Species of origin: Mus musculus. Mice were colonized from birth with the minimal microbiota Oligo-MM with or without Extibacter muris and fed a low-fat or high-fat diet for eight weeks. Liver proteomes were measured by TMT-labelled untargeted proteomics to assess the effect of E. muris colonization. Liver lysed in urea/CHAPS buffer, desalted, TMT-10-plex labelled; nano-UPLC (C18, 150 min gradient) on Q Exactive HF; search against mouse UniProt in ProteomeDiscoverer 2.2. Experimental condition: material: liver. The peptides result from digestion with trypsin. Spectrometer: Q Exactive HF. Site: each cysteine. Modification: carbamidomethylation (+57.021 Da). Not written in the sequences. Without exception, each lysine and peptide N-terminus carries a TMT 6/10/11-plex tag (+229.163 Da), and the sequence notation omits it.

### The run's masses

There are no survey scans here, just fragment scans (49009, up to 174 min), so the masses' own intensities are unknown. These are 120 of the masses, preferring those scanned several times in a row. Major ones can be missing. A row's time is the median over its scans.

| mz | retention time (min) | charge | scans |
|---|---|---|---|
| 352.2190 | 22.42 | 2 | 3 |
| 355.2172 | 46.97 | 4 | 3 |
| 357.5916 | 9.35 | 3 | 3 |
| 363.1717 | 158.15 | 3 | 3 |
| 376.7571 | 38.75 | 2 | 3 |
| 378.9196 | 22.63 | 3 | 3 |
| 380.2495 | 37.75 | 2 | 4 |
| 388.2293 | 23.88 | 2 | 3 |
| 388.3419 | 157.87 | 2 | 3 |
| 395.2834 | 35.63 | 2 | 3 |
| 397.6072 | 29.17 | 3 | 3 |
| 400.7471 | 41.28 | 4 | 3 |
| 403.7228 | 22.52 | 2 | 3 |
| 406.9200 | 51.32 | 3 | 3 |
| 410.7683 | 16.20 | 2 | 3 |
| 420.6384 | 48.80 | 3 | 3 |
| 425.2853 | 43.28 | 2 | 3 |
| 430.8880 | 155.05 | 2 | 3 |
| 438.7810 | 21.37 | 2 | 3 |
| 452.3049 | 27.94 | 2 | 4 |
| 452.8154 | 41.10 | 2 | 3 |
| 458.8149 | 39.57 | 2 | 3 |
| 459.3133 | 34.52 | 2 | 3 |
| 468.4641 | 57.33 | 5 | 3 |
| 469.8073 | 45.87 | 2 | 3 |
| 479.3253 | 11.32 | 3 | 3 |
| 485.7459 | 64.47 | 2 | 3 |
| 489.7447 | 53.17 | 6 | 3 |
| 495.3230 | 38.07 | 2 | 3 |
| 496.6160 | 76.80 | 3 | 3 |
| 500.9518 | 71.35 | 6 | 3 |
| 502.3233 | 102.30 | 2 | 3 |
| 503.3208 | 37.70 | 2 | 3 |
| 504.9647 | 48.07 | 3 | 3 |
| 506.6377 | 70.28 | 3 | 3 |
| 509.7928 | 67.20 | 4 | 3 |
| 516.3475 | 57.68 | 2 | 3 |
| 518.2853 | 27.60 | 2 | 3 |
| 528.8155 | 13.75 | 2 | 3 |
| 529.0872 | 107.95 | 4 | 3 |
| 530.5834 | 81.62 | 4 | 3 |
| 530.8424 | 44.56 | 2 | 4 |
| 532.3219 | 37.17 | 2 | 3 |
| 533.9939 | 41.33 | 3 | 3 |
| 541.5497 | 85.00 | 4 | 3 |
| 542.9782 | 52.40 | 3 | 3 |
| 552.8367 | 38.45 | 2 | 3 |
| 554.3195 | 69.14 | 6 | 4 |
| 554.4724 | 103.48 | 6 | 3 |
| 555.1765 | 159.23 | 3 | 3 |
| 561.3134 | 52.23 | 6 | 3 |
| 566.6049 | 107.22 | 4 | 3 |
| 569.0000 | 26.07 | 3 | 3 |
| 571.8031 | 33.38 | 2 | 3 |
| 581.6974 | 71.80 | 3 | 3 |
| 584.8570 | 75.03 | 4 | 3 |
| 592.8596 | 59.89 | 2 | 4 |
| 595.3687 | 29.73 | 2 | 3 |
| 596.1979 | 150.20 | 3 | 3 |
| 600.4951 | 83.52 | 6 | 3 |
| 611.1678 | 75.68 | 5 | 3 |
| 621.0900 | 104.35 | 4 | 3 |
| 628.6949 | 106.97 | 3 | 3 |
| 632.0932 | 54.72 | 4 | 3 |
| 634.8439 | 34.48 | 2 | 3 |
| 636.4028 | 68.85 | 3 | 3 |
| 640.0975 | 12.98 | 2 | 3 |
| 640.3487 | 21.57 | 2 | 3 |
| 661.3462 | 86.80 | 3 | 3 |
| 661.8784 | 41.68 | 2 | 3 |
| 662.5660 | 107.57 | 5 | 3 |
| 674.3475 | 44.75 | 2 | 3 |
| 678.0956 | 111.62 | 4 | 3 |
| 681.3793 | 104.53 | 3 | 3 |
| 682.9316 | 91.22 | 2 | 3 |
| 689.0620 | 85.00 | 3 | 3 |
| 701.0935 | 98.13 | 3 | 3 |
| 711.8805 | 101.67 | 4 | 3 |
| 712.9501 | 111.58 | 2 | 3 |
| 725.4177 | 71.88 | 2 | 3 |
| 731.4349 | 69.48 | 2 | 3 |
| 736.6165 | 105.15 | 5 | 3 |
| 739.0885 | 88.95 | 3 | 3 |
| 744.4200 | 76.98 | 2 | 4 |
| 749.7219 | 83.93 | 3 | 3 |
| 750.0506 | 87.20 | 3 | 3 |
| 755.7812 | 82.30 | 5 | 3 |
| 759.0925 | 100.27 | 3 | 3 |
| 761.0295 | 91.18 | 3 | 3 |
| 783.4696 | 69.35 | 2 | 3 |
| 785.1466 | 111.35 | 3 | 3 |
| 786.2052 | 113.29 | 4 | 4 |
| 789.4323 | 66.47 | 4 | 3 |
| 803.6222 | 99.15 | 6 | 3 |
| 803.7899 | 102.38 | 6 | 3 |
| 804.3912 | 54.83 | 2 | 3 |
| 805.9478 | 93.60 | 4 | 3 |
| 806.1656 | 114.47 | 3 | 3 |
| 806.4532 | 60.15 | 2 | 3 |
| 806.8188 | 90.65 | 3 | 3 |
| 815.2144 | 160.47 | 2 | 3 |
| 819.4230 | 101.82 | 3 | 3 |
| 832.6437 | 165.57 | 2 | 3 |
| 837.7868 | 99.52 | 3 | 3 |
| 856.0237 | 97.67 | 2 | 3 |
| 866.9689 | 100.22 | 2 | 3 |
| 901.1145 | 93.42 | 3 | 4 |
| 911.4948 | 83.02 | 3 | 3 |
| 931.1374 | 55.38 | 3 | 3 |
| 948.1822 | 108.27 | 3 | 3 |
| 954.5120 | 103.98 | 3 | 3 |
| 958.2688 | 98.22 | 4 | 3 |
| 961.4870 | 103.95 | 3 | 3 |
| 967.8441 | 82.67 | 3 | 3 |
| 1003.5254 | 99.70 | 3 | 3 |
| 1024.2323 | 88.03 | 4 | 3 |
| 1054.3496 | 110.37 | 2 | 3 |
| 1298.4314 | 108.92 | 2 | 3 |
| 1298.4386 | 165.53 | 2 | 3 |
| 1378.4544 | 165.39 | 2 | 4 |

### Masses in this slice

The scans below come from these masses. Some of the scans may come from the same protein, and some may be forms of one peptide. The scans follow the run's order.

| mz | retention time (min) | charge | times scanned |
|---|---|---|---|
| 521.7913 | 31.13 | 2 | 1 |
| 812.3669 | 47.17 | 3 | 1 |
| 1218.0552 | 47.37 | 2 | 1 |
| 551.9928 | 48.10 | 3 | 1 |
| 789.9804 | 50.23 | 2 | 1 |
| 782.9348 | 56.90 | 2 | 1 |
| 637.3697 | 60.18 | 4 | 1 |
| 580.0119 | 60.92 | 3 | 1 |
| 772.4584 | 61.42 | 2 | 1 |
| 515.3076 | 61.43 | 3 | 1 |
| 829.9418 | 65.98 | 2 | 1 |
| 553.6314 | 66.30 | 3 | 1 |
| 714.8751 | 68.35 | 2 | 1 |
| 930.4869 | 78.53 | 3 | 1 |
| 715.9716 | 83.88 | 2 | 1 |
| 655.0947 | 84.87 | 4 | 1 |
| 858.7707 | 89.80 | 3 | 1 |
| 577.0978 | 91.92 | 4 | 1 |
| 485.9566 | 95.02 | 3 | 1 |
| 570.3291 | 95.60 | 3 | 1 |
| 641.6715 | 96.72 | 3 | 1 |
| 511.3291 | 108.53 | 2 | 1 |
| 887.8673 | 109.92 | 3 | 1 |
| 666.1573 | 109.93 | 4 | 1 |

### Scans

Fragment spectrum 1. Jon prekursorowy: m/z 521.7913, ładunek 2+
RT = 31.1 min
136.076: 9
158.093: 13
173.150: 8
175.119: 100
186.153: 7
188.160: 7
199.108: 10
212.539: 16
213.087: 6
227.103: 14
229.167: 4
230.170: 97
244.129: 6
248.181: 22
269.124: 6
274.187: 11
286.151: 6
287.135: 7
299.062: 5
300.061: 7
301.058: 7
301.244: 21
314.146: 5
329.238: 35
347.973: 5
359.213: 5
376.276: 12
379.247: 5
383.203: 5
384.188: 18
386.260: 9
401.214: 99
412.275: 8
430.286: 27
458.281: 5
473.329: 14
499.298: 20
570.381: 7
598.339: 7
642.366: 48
Possible peptides:
* VTPDPER, 55%
* something unlisted, 45%
From: Signal recognition particle subunit SRP72 (Srp72, F8VQC1), if the peptide is right
Assignments: 158.093 y(1)-NH3 | 175.119 y(1) | 199.108 internal-TP | 213.087 internal-PD | 227.103 internal-PE | 230.170 tag ion | 286.151 y(2)-H2O | 287.135 y(2)-NH3 | 301.244 a(1) | 329.238 b(1) | 383.203 y(3)-H2O | 384.188 y(3)-NH3 | 401.214 y(3) | 412.275 b(2)-H2O | 430.286 b(2) | 642.366 b(4)

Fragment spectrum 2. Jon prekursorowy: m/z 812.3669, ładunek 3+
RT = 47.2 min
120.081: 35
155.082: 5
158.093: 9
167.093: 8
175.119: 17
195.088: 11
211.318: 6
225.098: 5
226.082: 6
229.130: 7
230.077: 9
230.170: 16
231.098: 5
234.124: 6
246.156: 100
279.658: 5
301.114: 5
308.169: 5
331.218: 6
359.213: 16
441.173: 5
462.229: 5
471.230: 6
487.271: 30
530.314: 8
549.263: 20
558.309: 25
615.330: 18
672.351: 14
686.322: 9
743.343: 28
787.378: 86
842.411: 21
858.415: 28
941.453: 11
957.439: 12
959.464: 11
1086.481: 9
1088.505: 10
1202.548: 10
Possible peptides:
* EQAGGDATENFEDVGHSTDAR, 99%
From: Cytochrome b5 (Cyb5a, P56395)
Assignments: 120.081 imm. F | 158.093 y(1)-NH3 | 167.093 internal-GH-CO | 175.119 y(1) | 195.088 internal-GH | 225.098 internal-HS | 229.130 y(2)-NH3 | 230.077 internal-GGD | 230.170 tag ion | 231.098 internal-TE | 246.156 y(2) | 301.114 internal-AGGD | 331.218 a(1) | 359.213 b(1) | 441.173 internal-HSTD | 462.229 y(4) | 487.271 b(2) | 530.314 a(3) | 549.263 y(5) | 558.309 b(3) | 615.330 b(4) | 672.351 b(5) | 686.322 y(6) | 743.343 y(7) | 787.378 b(6) | 842.411 y(8) | 858.415 b(7) | 941.453 b(8)-H2O | 957.439 y(9) | 959.464 b(8) | 1086.481 y(10) | 1088.505 b(9) | 1202.548 b(10)

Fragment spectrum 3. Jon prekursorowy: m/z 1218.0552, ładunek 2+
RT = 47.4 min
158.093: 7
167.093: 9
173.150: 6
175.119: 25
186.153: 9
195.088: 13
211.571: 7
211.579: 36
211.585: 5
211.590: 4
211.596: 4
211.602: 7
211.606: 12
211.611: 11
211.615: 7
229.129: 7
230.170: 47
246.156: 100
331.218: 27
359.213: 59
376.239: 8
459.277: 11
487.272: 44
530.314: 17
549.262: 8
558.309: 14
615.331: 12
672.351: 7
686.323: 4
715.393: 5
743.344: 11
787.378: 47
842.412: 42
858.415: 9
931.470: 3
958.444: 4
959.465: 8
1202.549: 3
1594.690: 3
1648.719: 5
Same neutral mass as scan 2, in a different charge state and at about the same time. Recurring here: scan 2's b(8), b(10), y(1), y(2), y(5), y(6), y(7) and y(8).
Possible peptides:
* EQAGGDATENFEDVGHSTDAR, 99%
From: Cytochrome b5 (Cyb5a, P56395)
Assignments: 158.093 y(1)-NH3 | 167.093 internal-GH-CO | 175.119 y(1) | 195.088 internal-GH | 229.129 y(2)-NH3 | 230.170 tag ion | 246.156 y(2) | 331.218 a(1) | 359.213 b(1) | 459.277 a(2) | 487.272 b(2) | 530.314 a(3) | 549.262 y(5) | 558.309 b(3) | 615.331 b(4) | 672.351 b(5) | 686.323 y(6) | 743.344 y(7) | 787.378 b(6) | 842.412 y(8) | 858.415 b(7) | 931.470 a(8) | 959.465 b(8) | 1202.549 b(10) | 1648.719 y(15)

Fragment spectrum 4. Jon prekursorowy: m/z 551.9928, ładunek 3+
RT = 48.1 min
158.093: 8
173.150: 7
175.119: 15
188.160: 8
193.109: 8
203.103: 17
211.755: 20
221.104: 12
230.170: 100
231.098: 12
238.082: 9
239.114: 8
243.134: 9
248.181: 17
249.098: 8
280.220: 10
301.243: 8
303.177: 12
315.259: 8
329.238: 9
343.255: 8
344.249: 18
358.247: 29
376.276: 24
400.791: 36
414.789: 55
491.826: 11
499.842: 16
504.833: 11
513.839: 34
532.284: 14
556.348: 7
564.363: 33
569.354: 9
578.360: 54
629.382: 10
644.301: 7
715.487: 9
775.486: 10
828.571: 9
Possible peptides:
* KQLPTEHTEL, 75%
* something unlisted, 25%
From: Carboxylesterase 1E (Ces1e, Q64176), if the peptide is right
Assignments: 230.170 tag ion | 243.134 y(2)-H2O | 358.247 b(2)++ | 414.789 b(3)++ | 504.833 b(5)-H2O++ | 513.839 b(5)++ | 569.354 b(6)-H2O++ | 578.360 b(6)++ | 715.487 b(2) | 828.571 b(3)

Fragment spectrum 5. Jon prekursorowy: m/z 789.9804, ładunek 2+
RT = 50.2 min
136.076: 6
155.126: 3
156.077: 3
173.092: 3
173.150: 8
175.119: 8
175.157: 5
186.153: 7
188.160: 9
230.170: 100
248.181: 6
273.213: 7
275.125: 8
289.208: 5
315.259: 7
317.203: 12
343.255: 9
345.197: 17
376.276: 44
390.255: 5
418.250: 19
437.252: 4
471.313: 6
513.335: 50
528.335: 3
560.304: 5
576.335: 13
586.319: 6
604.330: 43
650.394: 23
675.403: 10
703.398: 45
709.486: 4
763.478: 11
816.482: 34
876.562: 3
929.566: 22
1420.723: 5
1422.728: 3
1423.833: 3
Possible peptides:
* STWVILHHK, 99%
From: Cytochrome b5 (Cyb5a, P56395)
Assignments: 230.170 tag ion | 275.125 internal-HH | 289.208 a(1) | 317.203 b(1) | 376.276 y(1) | 390.255 a(2) | 418.250 b(2) | 513.335 y(2) | 576.335 a(3) | 586.319 b(3)-H2O | 604.330 b(3) | 650.394 y(3) | 675.403 a(4) | 703.398 b(4) | 763.478 y(4) | 816.482 b(5) | 876.562 y(5) | 929.566 b(6)

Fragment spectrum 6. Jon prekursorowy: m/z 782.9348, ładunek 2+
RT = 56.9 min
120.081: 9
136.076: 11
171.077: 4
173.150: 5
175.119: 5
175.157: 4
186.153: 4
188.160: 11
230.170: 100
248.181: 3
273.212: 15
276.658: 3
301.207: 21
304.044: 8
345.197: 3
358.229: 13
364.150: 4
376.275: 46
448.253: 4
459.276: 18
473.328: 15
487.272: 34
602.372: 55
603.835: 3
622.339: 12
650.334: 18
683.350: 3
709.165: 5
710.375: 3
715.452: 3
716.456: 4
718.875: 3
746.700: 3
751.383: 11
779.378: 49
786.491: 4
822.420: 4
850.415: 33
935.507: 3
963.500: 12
Possible peptides:
* AGEYEALPEK, 99%
From: Formimidoyltransferase-cyclodeaminase (Ftcd, Q91XD4)
Assignments: 136.076 imm. Y | 230.170 tag ion | 273.212 a(1) | 301.207 b(1) | 358.229 b(2) | 364.150 internal-YEA | 376.275 y(1) | 459.276 a(3) | 487.272 b(3) | 602.372 y(3) | 622.339 a(4) | 650.334 b(4) | 715.452 y(4) | 751.383 a(5) | 779.378 b(5) | 786.491 y(5) | 822.420 a(6) | 850.415 b(6) | 935.507 a(7) | 963.500 b(7)

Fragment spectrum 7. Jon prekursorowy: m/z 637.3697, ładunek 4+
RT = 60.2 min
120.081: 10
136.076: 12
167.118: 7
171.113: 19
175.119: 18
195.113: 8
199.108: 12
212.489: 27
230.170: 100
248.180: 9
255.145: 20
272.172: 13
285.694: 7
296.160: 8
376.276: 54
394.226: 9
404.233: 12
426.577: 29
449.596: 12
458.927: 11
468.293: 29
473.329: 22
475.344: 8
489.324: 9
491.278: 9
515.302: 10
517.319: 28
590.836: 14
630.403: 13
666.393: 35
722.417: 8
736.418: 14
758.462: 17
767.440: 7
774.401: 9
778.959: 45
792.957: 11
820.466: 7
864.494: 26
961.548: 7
Possible peptides:
* SSILQHERPPPLPPTPTPVPR picked at isotope +1, 99%
From: Isoform 5 of Sorbin and SH3 domain-containing protein 2 (Sorbs2, Q3UTJ2-5) (or a close relative)
Assignments: 167.118 internal-PP-CO | 171.113 internal-PT-CO | 175.119 y(1) | 195.113 internal-PP | 199.108 internal-PT | 230.170 tag ion | 255.145 y(2)-NH3 | 272.172 y(2) | 296.160 internal-PPT | 394.226 b(8)+++ | 404.233 b(2) | 426.577 b(9)+++ | 458.927 b(10)+++ | 468.293 y(4) | 489.324 a(3) | 491.278 b(11)+++ | 517.319 b(3) | 590.836 b(8)++ | 630.403 b(4) | 666.393 y(6) | 736.418 b(11)++ | 758.462 b(5) | 767.440 y(7) | 792.957 b(12)++ | 864.494 y(8) | 961.548 y(9)

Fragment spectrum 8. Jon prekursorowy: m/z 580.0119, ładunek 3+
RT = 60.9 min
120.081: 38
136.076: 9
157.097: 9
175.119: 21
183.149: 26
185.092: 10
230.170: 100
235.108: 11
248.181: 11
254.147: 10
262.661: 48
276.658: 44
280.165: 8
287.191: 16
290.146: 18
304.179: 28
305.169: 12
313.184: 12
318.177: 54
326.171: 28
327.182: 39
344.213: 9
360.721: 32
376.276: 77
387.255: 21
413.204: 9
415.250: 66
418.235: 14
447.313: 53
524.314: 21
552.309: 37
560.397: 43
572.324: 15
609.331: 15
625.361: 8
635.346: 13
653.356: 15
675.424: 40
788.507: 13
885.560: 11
Possible peptides:
* GQHTISPLDLAK, 99%
From: Poly(rC)-binding protein 1 (Pcbp1, P60335)
Assignments: 157.097 internal-SP-CO | 185.092 internal-SP | 230.170 tag ion | 276.658 b(3)++ | 287.191 b(1) | 318.177 b(4)-H2O++ | 326.171 internal-PLD | 327.182 b(4)++ | 376.276 y(1) | 387.255 a(2) | 413.204 internal-SPLD | 415.250 b(2) | 418.235 b(6)-H2O++ | 447.313 y(2) | 524.314 a(3) | 552.309 b(3) | 560.397 y(3) | 625.361 a(4) | 635.346 b(4)-H2O | 653.356 b(4) | 675.424 y(4) | 788.507 y(5) | 885.560 y(6)

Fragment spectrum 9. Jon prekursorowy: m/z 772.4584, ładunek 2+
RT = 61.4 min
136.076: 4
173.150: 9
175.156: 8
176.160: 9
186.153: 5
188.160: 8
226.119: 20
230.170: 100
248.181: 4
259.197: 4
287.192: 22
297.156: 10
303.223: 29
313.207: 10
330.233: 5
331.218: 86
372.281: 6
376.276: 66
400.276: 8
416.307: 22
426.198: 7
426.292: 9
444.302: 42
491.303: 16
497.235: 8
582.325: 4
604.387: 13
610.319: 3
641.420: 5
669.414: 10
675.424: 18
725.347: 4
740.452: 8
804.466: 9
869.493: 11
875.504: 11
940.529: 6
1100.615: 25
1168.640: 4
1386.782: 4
Possible peptides:
* TLPQAEALDK, 99%
From: GTP:AMP phosphotransferase AK3, mitochondrial (Ak3, Q9WTP7)
Assignments: 226.119 internal-PQ | 230.170 tag ion | 297.156 internal-PQA | 303.223 a(1) | 331.218 b(1) | 376.276 y(1) | 416.307 a(2) | 426.198 internal-PQAE | 426.292 b(2)-H2O | 444.302 b(2) | 491.303 y(2) | 497.235 internal-PQAEA | 604.387 y(3) | 610.319 internal-PQAEAL | 641.420 a(4) | 669.414 b(4) | 675.424 y(4) | 740.452 b(5) | 804.466 y(5) | 869.493 b(6) | 875.504 y(6) | 940.529 b(7) | 1100.615 y(8) | 1168.640 b(9)

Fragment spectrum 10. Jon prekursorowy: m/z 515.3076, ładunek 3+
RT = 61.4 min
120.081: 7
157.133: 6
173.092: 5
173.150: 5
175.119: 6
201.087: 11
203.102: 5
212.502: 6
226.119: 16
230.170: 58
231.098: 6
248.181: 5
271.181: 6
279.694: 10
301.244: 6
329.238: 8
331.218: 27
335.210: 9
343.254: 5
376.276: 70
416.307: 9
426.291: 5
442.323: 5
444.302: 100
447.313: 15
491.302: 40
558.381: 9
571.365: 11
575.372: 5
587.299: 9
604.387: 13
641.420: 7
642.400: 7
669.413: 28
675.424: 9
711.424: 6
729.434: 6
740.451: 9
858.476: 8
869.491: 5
The same neutral mass as scan 9, at another charge and at about the same time. Shared peaks include scan 9's b(2), b(4), b(5), b(6), y(1), y(2), y(3) and y(4).
Possible peptides:
* TLPQAEALDK, 99%
From: GTP:AMP phosphotransferase AK3, mitochondrial (Ak3, Q9WTP7)
Assignments: 173.092 internal-AE-CO | 201.087 internal-AE | 226.119 internal-PQ | 230.170 tag ion | 331.218 b(1) | 376.276 y(1) | 416.307 a(2) | 426.291 b(2)-H2O | 444.302 b(2) | 491.302 y(2) | 604.387 y(3) | 641.420 a(4) | 669.413 b(4) | 675.424 y(4) | 740.451 b(5) | 858.476 y(6)-NH3 | 869.491 b(6)
Further peaks fit a co-eluting peptide: VIEASEIQAK (3+), giving 442.323 b(2) | 447.313 y(2) | 571.365 b(3) | 575.372 y(3) | 642.400 b(4) | 729.434 b(5)

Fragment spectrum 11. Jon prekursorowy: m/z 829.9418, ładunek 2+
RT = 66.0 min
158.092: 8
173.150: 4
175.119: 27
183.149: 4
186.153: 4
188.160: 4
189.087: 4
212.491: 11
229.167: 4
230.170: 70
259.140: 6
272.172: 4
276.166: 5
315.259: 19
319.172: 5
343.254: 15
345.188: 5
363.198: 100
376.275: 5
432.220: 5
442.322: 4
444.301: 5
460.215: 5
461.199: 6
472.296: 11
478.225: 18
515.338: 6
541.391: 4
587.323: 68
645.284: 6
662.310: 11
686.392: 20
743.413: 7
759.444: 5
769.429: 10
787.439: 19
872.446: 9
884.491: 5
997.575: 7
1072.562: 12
Possible peptides:
* IEDVTPIPSDSTR, 99%
From: Small ribosomal subunit protein uS11 (Rps14, P62264)
Assignments: 158.092 y(1)-NH3 | 175.119 y(1) | 189.087 internal-ST | 230.170 tag ion | 259.140 y(2)-NH3 | 276.166 y(2) | 315.259 a(1) | 343.254 b(1) | 345.188 y(3)-H2O | 363.198 y(3) | 444.301 a(2) | 460.215 y(4)-H2O | 461.199 y(4)-NH3 | 472.296 b(2) | 478.225 y(4) | 587.323 b(3) | 645.284 y(6)-NH3 | 662.310 y(6) | 686.392 b(4) | 759.444 a(5) | 769.429 b(5)-H2O | 787.439 b(5) | 872.446 y(8) | 884.491 b(6) | 997.575 b(7) | 1072.562 y(10)

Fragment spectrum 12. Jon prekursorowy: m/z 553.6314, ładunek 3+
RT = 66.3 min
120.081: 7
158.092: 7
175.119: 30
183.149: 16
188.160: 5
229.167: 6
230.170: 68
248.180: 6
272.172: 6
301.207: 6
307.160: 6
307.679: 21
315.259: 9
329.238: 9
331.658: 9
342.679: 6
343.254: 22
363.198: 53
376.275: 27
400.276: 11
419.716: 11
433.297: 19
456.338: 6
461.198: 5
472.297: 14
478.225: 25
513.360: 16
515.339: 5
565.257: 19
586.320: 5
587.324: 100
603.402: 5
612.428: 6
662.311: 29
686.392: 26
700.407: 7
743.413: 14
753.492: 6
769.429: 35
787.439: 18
Same neutral mass as scan 11, in a different charge state and at about the same time. The peaks in common include scan 11's b(2), b(3), b(4), b(5), y(1), y(3), y(4) and y(6).
Possible peptides:
* IEDVTPIPSDSTR, 99%
From: Small ribosomal subunit protein uS11 (Rps14, P62264)
Assignments: 158.092 y(1)-NH3 | 175.119 y(1) | 230.170 tag ion | 315.259 a(1) | 331.658 y(6)++ | 343.254 b(1) | 363.198 y(3) | 461.198 y(4)-NH3 | 472.297 b(2) | 478.225 y(4) | 565.257 y(5) | 587.324 b(3) | 662.311 y(6) | 686.392 b(4) | 769.429 b(5)-H2O | 787.439 b(5)

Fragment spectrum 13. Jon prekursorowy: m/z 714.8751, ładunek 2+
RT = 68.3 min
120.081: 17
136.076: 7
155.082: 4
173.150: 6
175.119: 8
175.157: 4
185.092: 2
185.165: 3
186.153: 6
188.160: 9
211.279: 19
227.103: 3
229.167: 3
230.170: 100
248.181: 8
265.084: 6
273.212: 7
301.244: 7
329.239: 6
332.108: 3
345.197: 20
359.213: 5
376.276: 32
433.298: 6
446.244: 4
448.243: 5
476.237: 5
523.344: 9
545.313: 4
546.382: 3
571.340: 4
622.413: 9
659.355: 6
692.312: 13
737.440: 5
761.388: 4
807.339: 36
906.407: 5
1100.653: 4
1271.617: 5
Possible peptides:
* DMTDDVFK, 99%
From: Formimidoyltransferase-cyclodeaminase (Ftcd, Q91XD4)
Assignments: 120.081 imm. F | 230.170 tag ion | 332.108 internal-TDD | 345.197 b(1) | 376.276 y(1) | 448.243 a(2) | 476.237 b(2) | 523.344 y(2) | 622.413 y(3) | 692.312 b(4) | 737.440 y(4) | 807.339 b(5) | 906.407 b(6)

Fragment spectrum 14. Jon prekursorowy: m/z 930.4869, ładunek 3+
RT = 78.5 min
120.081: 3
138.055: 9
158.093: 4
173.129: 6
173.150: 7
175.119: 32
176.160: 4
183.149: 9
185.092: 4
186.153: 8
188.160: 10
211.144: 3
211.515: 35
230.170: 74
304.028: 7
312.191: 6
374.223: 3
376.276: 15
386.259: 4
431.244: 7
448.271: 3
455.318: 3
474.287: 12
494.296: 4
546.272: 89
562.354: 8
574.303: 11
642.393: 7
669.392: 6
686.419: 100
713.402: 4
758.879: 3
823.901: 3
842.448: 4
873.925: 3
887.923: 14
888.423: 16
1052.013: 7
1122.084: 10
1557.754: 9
Possible peptides: unassigned

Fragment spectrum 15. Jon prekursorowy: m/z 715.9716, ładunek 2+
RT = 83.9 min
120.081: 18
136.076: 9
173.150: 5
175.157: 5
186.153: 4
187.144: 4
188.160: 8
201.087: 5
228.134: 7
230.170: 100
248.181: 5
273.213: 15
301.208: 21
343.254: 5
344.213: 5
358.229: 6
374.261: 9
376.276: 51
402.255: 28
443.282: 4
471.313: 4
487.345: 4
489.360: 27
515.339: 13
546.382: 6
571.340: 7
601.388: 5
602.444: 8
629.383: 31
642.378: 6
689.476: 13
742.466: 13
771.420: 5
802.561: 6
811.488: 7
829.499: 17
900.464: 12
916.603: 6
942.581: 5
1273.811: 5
Possible peptides:
* ATLNLSLLK, 99%
From: Thiosulfate sulfurtransferase (Tst, P52196)
Assignments: 228.134 internal-LN | 230.170 tag ion | 273.213 a(1) | 301.208 b(1) | 374.261 a(2) | 376.276 y(1) | 402.255 b(2) | 487.345 a(3) | 489.360 y(2) | 515.339 b(3) | 601.388 a(4) | 602.444 y(3) | 629.383 b(4) | 689.476 y(4) | 742.466 b(5) | 802.561 y(5) | 811.488 b(6)-H2O | 829.499 b(6) | 916.603 y(6) | 942.581 b(7)

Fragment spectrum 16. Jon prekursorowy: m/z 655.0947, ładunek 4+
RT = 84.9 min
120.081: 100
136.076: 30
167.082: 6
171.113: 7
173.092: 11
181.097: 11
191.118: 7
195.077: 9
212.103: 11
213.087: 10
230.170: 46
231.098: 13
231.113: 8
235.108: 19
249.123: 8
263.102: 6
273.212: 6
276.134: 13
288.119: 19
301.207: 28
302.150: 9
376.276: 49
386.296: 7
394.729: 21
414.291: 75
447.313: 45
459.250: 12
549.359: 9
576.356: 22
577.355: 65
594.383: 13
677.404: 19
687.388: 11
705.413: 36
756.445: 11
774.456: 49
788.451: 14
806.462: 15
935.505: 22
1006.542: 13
Possible peptides:
* ALYQTEAFTADFQQPTEAK, 99%
From: Serine (or cysteine) peptidase inhibitor, clade A, member 3K (Serpina3k, A0A0R4J0I1)
Assignments: 120.081 imm. F | 136.076 imm. Y | 173.092 internal-TA | 213.087 internal-TE-H2O | 230.170 tag ion | 231.098 internal-TE | 231.113 internal-FT-H2O | 235.108 internal-DF-CO | 249.123 internal-FT | 263.102 internal-DF | 273.212 a(1) | 276.134 internal-FQ | 288.119 internal-TAD | 301.207 b(1) | 376.276 y(1) | 386.296 a(2) | 414.291 b(2) | 447.313 y(2) | 549.359 a(3) | 576.356 y(3) | 577.355 b(3) | 677.404 y(4) | 705.413 b(4) | 756.445 y(5)-H2O | 774.456 y(5) | 788.451 b(5)-H2O | 806.462 b(5) | 935.505 b(6) | 1006.542 b(7)

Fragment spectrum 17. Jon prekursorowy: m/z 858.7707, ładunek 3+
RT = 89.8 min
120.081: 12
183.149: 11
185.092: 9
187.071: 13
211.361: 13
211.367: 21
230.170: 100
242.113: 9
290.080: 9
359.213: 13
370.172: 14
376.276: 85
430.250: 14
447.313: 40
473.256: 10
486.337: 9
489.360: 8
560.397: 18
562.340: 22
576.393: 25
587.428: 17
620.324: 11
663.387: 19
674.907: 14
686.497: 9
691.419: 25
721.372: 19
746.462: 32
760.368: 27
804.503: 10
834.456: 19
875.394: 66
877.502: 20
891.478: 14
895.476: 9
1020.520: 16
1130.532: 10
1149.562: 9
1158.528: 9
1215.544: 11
Possible peptides:
* EATNDDPWGPSGQLMGEIAK, 99%
From: Clathrin interactor 1 (Clint1, Q99KN9)
Assignments: 185.092 internal-PS | 187.071 internal-GE | 230.170 tag ion | 242.113 internal-GPS | 359.213 b(1) | 370.172 internal-PSGQ | 376.276 y(1) | 430.250 b(2) | 447.313 y(2) | 560.397 y(3) | 746.462 y(5) | 760.368 b(5) | 875.394 b(6) | 877.502 y(6) | 1130.532 a(8) | 1158.528 b(8) | 1215.544 b(9)
Further peaks fit a co-eluting peptide: NEFTLGEECELETMTGEK (3+), giving 473.256 b(2) | 562.340 y(3) | 620.324 b(3) | 663.387 y(4) | 721.372 b(4) | 834.456 b(5) | 891.478 b(6) | 895.476 y(6) | 1020.520 b(7) | 1149.562 b(8)

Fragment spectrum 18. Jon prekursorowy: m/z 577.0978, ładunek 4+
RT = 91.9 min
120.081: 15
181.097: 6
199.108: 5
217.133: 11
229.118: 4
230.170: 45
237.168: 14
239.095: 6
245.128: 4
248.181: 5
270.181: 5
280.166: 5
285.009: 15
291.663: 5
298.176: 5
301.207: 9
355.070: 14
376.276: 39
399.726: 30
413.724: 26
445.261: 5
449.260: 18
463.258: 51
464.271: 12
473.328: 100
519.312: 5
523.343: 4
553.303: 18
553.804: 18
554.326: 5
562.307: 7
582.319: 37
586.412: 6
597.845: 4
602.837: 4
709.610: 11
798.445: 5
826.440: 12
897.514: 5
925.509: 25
Possible peptides:
* QSHPFVPTVLDGVLLPK, 99%
From: Carboxylesterase 1E (Ces1e, Q64176)
Assignments: 120.081 imm. F | 181.097 internal-PT-H2O | 199.108 internal-PT | 217.133 internal-PF-CO | 229.118 internal-LD | 230.170 tag ion | 237.168 y(2)++ | 245.128 internal-PF | 270.181 internal-GVL | 280.166 internal-VPT-H2O | 291.663 b(3)++ | 298.176 internal-VPT | 376.276 y(1) | 413.724 b(5)++ | 445.261 b(2) | 463.258 b(6)++ | 473.328 y(2) | 553.303 b(8)-H2O++ | 553.804 b(8)-H2O++ M+1 | 554.326 a(3) | 562.307 b(8)++ | 582.319 b(3) | 586.412 y(3) | 602.837 b(9)-H2O++ | 798.445 a(5) | 826.440 b(5) | 897.514 a(6) | 925.509 b(6)

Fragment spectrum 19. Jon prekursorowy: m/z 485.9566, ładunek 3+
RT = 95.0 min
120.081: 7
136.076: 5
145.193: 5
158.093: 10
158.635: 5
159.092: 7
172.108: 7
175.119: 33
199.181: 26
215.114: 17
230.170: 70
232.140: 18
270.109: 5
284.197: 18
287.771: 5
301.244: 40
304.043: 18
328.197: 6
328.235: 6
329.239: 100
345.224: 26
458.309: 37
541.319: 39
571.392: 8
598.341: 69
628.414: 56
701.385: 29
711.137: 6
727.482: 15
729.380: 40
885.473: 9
Possible peptides:
* VPDGMVGLIIGR, 99%
From: Far upstream element-binding protein 2 (Khsrp, Q3U0V1)
Assignments: 158.093 y(1)-NH3 | 175.119 y(1) | 215.114 y(2)-NH3 | 230.170 tag ion | 232.140 y(2) | 270.109 internal-PDG | 284.197 internal-GLI | 301.244 a(1) | 328.197 y(3)-NH3 | 329.239 b(1) | 345.224 y(3) | 458.309 y(4) | 541.319 b(3) | 571.392 y(5) | 598.341 b(4) | 628.414 y(6) | 701.385 a(5) | 727.482 y(7) | 729.380 b(5) | 885.473 b(7)

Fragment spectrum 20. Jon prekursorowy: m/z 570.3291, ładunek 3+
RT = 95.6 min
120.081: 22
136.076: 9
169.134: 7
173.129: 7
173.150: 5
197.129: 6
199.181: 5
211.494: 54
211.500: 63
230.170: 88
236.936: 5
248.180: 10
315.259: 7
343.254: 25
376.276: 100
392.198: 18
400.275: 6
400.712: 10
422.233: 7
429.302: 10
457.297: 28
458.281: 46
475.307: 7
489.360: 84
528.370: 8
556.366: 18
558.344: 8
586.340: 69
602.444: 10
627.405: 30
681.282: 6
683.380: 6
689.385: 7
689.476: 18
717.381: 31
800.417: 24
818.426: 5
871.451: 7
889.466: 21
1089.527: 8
Possible peptides:
* LDQMTAMSLLK, 99%
From: Carboxylesterase 1E (Ces1e, Q64176)
Assignments: 230.170 tag ion | 315.259 a(1) | 343.254 b(1) | 376.276 y(1) | 458.281 b(2) | 489.360 y(2) | 558.344 a(3) | 586.340 b(3) | 602.444 y(3) | 689.385 a(4) | 689.476 y(4) | 717.381 b(4) | 800.417 b(5)-H2O | 818.426 b(5) | 871.451 b(6)-H2O | 889.466 b(6) | 1089.527 b(8)-H2O

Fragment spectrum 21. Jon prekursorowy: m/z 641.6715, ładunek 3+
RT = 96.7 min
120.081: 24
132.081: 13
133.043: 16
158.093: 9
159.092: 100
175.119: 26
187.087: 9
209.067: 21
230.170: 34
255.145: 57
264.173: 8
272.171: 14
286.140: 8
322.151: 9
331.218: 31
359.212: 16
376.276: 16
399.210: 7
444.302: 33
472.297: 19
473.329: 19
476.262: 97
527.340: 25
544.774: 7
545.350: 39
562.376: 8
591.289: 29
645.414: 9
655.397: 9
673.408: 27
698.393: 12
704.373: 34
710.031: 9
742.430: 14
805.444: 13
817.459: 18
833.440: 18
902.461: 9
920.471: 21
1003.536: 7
Possible peptides:
* TLTQCSWLLDGFPR, 99%
From: GTP:AMP phosphotransferase AK3, mitochondrial (Ak3, Q9WTP7)
Assignments: 120.081 imm. F | 133.043 imm. C(cam) | 158.093 y(1)-NH3 | 159.092 imm. W | 175.119 y(1) | 230.170 tag ion | 255.145 y(2)-NH3 | 272.171 y(2) | 286.140 internal-LDG | 331.218 b(1) | 444.302 b(2) | 476.262 y(4) | 527.340 b(3)-H2O | 545.350 b(3) | 591.289 y(5) | 645.414 a(4) | 655.397 b(4)-H2O | 673.408 b(4) | 704.373 y(6) | 805.444 a(5) | 817.459 y(7) | 833.440 b(5) | 902.461 b(6)-H2O | 920.471 b(6) | 1003.536 y(8)

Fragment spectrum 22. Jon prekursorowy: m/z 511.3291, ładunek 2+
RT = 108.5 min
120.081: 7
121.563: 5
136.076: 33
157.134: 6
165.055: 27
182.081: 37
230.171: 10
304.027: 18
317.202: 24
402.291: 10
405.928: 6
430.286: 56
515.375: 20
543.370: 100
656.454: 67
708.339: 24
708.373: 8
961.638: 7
Possible peptides:
* SLLLLAY, 98%
From: Clathrin interactor 1 (Clint1, Q99KN9)
Assignments: 136.076 imm. Y | 182.081 y(1) | 230.171 tag ion | 317.202 b(1) | 402.291 a(2) | 430.286 b(2) | 515.375 a(3) | 543.370 b(3) | 656.454 b(4)

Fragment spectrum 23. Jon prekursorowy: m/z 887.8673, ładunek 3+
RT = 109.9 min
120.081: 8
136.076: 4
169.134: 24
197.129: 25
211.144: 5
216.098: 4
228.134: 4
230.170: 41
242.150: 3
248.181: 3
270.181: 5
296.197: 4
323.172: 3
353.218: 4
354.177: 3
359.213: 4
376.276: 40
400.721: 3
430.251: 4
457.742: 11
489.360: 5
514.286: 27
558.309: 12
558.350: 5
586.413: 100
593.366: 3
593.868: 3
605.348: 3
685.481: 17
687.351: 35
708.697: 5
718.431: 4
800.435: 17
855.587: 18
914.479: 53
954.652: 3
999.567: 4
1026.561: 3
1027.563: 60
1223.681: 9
Possible peptides:
* EAQELNLPVVGSQLVGLVPLK, 99%
From: Formimidoyltransferase-cyclodeaminase (Ftcd, Q91XD4)
Assignments: 169.134 internal-PV-CO | 197.129 internal-PV | 211.144 internal-LP | 216.098 internal-SQ | 228.134 internal-LN | 230.170 tag ion | 242.150 internal-QL | 270.181 internal-LVG | 296.197 internal-PVV | 353.218 internal-PVVG | 359.213 b(1) | 376.276 y(1) | 430.251 b(2) | 489.360 y(2) | 558.309 b(3) | 586.413 y(3) | 685.481 y(4) | 687.351 b(4) | 800.435 b(5) | 855.587 y(6) | 914.479 b(6) | 954.652 y(7) | 999.567 a(7) | 1027.563 b(7) | 1223.681 b(9)

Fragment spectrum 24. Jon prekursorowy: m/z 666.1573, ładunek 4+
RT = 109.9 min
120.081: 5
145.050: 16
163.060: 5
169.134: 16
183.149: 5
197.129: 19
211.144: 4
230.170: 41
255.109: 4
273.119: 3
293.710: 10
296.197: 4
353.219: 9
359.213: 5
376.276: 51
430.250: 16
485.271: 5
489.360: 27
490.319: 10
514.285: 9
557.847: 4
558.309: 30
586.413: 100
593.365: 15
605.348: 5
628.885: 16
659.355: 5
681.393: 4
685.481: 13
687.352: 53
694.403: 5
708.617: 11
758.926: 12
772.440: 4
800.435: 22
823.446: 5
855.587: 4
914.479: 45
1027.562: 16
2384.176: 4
Same neutral mass as scan 23, at another charge and at about the same time. The peaks in common include scan 23's b(5), b(6), b(7), y(1), y(2), y(3), y(4) and y(6).
Possible peptides:
* EAQELNLPVVGSQLVGLVPLK, 99%
From: Formimidoyltransferase-cyclodeaminase (Ftcd, Q91XD4)
Assignments: 169.134 internal-PV-CO | 183.149 internal-LP-CO | 197.129 internal-PV | 211.144 internal-LP | 230.170 tag ion | 255.109 internal-GSQ-H2O | 273.119 internal-GSQ | 293.710 y(3)++ | 296.197 internal-PVV | 353.219 internal-PVVG | 359.213 b(1) | 376.276 y(1) | 430.250 b(2) | 489.360 y(2) | 558.309 b(3) | 586.413 y(3) | 659.355 a(4) | 685.481 y(4) | 687.352 b(4) | 772.440 a(5) | 800.435 b(5) | 855.587 y(6) | 914.479 b(6) | 1027.562 b(7)

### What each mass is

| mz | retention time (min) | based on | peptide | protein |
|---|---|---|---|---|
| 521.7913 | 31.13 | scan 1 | VTPDPER (uncertain) | Srp72, if the peptide is right |
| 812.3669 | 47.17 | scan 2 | EQAGGDATENFEDVGHSTDAR | Cyb5a |
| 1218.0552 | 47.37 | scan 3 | EQAGGDATENFEDVGHSTDAR | Cyb5a |
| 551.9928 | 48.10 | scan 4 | KQLPTEHTEL (uncertain) | Ces1e, if the peptide is right |
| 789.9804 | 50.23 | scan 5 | STWVILHHK | Cyb5a |
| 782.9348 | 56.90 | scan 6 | AGEYEALPEK | Ftcd |
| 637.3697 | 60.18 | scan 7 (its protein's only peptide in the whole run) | SSILQHERPPPLPPTPTPVPR picked at isotope +1 | Sorbs2 (or a close relative) (rests on one peptide) |
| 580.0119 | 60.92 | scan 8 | GQHTISPLDLAK | Pcbp1 |
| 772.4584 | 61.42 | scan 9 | TLPQAEALDK | Ak3 |
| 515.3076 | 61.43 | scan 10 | TLPQAEALDK | Ak3 |
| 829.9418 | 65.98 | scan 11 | IEDVTPIPSDSTR | Rps14 |
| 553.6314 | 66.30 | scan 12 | IEDVTPIPSDSTR | Rps14 |
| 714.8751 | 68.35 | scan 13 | DMTDDVFK | Ftcd |
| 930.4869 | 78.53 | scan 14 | unlabelled | - |
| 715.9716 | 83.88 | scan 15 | ATLNLSLLK | Tst |
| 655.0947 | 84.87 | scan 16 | ALYQTEAFTADFQQPTEAK | Serpina3k |
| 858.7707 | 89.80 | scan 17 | EATNDDPWGPSGQLMGEIAK | Clint1 |
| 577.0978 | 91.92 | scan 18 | QSHPFVPTVLDGVLLPK | Ces1e |
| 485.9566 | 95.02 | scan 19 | VPDGMVGLIIGR | Khsrp |
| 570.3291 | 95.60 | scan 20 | LDQMTAMSLLK | Ces1e |
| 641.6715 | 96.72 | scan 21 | TLTQCSWLLDGFPR | Ak3 |
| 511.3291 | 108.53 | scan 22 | SLLLLAY | Clint1 |
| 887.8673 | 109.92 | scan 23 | EAQELNLPVVGSQLVGLVPLK | Ftcd |
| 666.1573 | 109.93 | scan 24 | EAQELNLPVVGSQLVGLVPLK | Ftcd |

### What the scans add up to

- Scans 2, 3 and 5: 2 peptides of Cytochrome b5 (Cyb5a, P56395). These scans cover residues 25-33 and 53-73 of its 134 residues.
- Scans 6, 13, 23 and 24: 3 peptides of Formimidoyltransferase-cyclodeaminase (Ftcd, Q91XD4). These scans cover residues 143-152, 256-276 and 504-511 of its 541 residues.
- Scans 9, 10 and 21: 2 peptides of GTP:AMP phosphotransferase AK3, mitochondrial (Ak3, Q9WTP7). These scans cover residues 81-104 of its 227 residues.
- Scans 17 and 22: 2 peptides of Clathrin interactor 1 (Clint1, Q99KN9). These scans cover residues 38-57 and 90-96 of its 631 residues.
- Scans 18 and 20: 2 peptides of Carboxylesterase 1E (Ces1e, Q64176). These scans cover residues 314-330 and 372-382 of its 562 residues. Scan 4 may belong here too.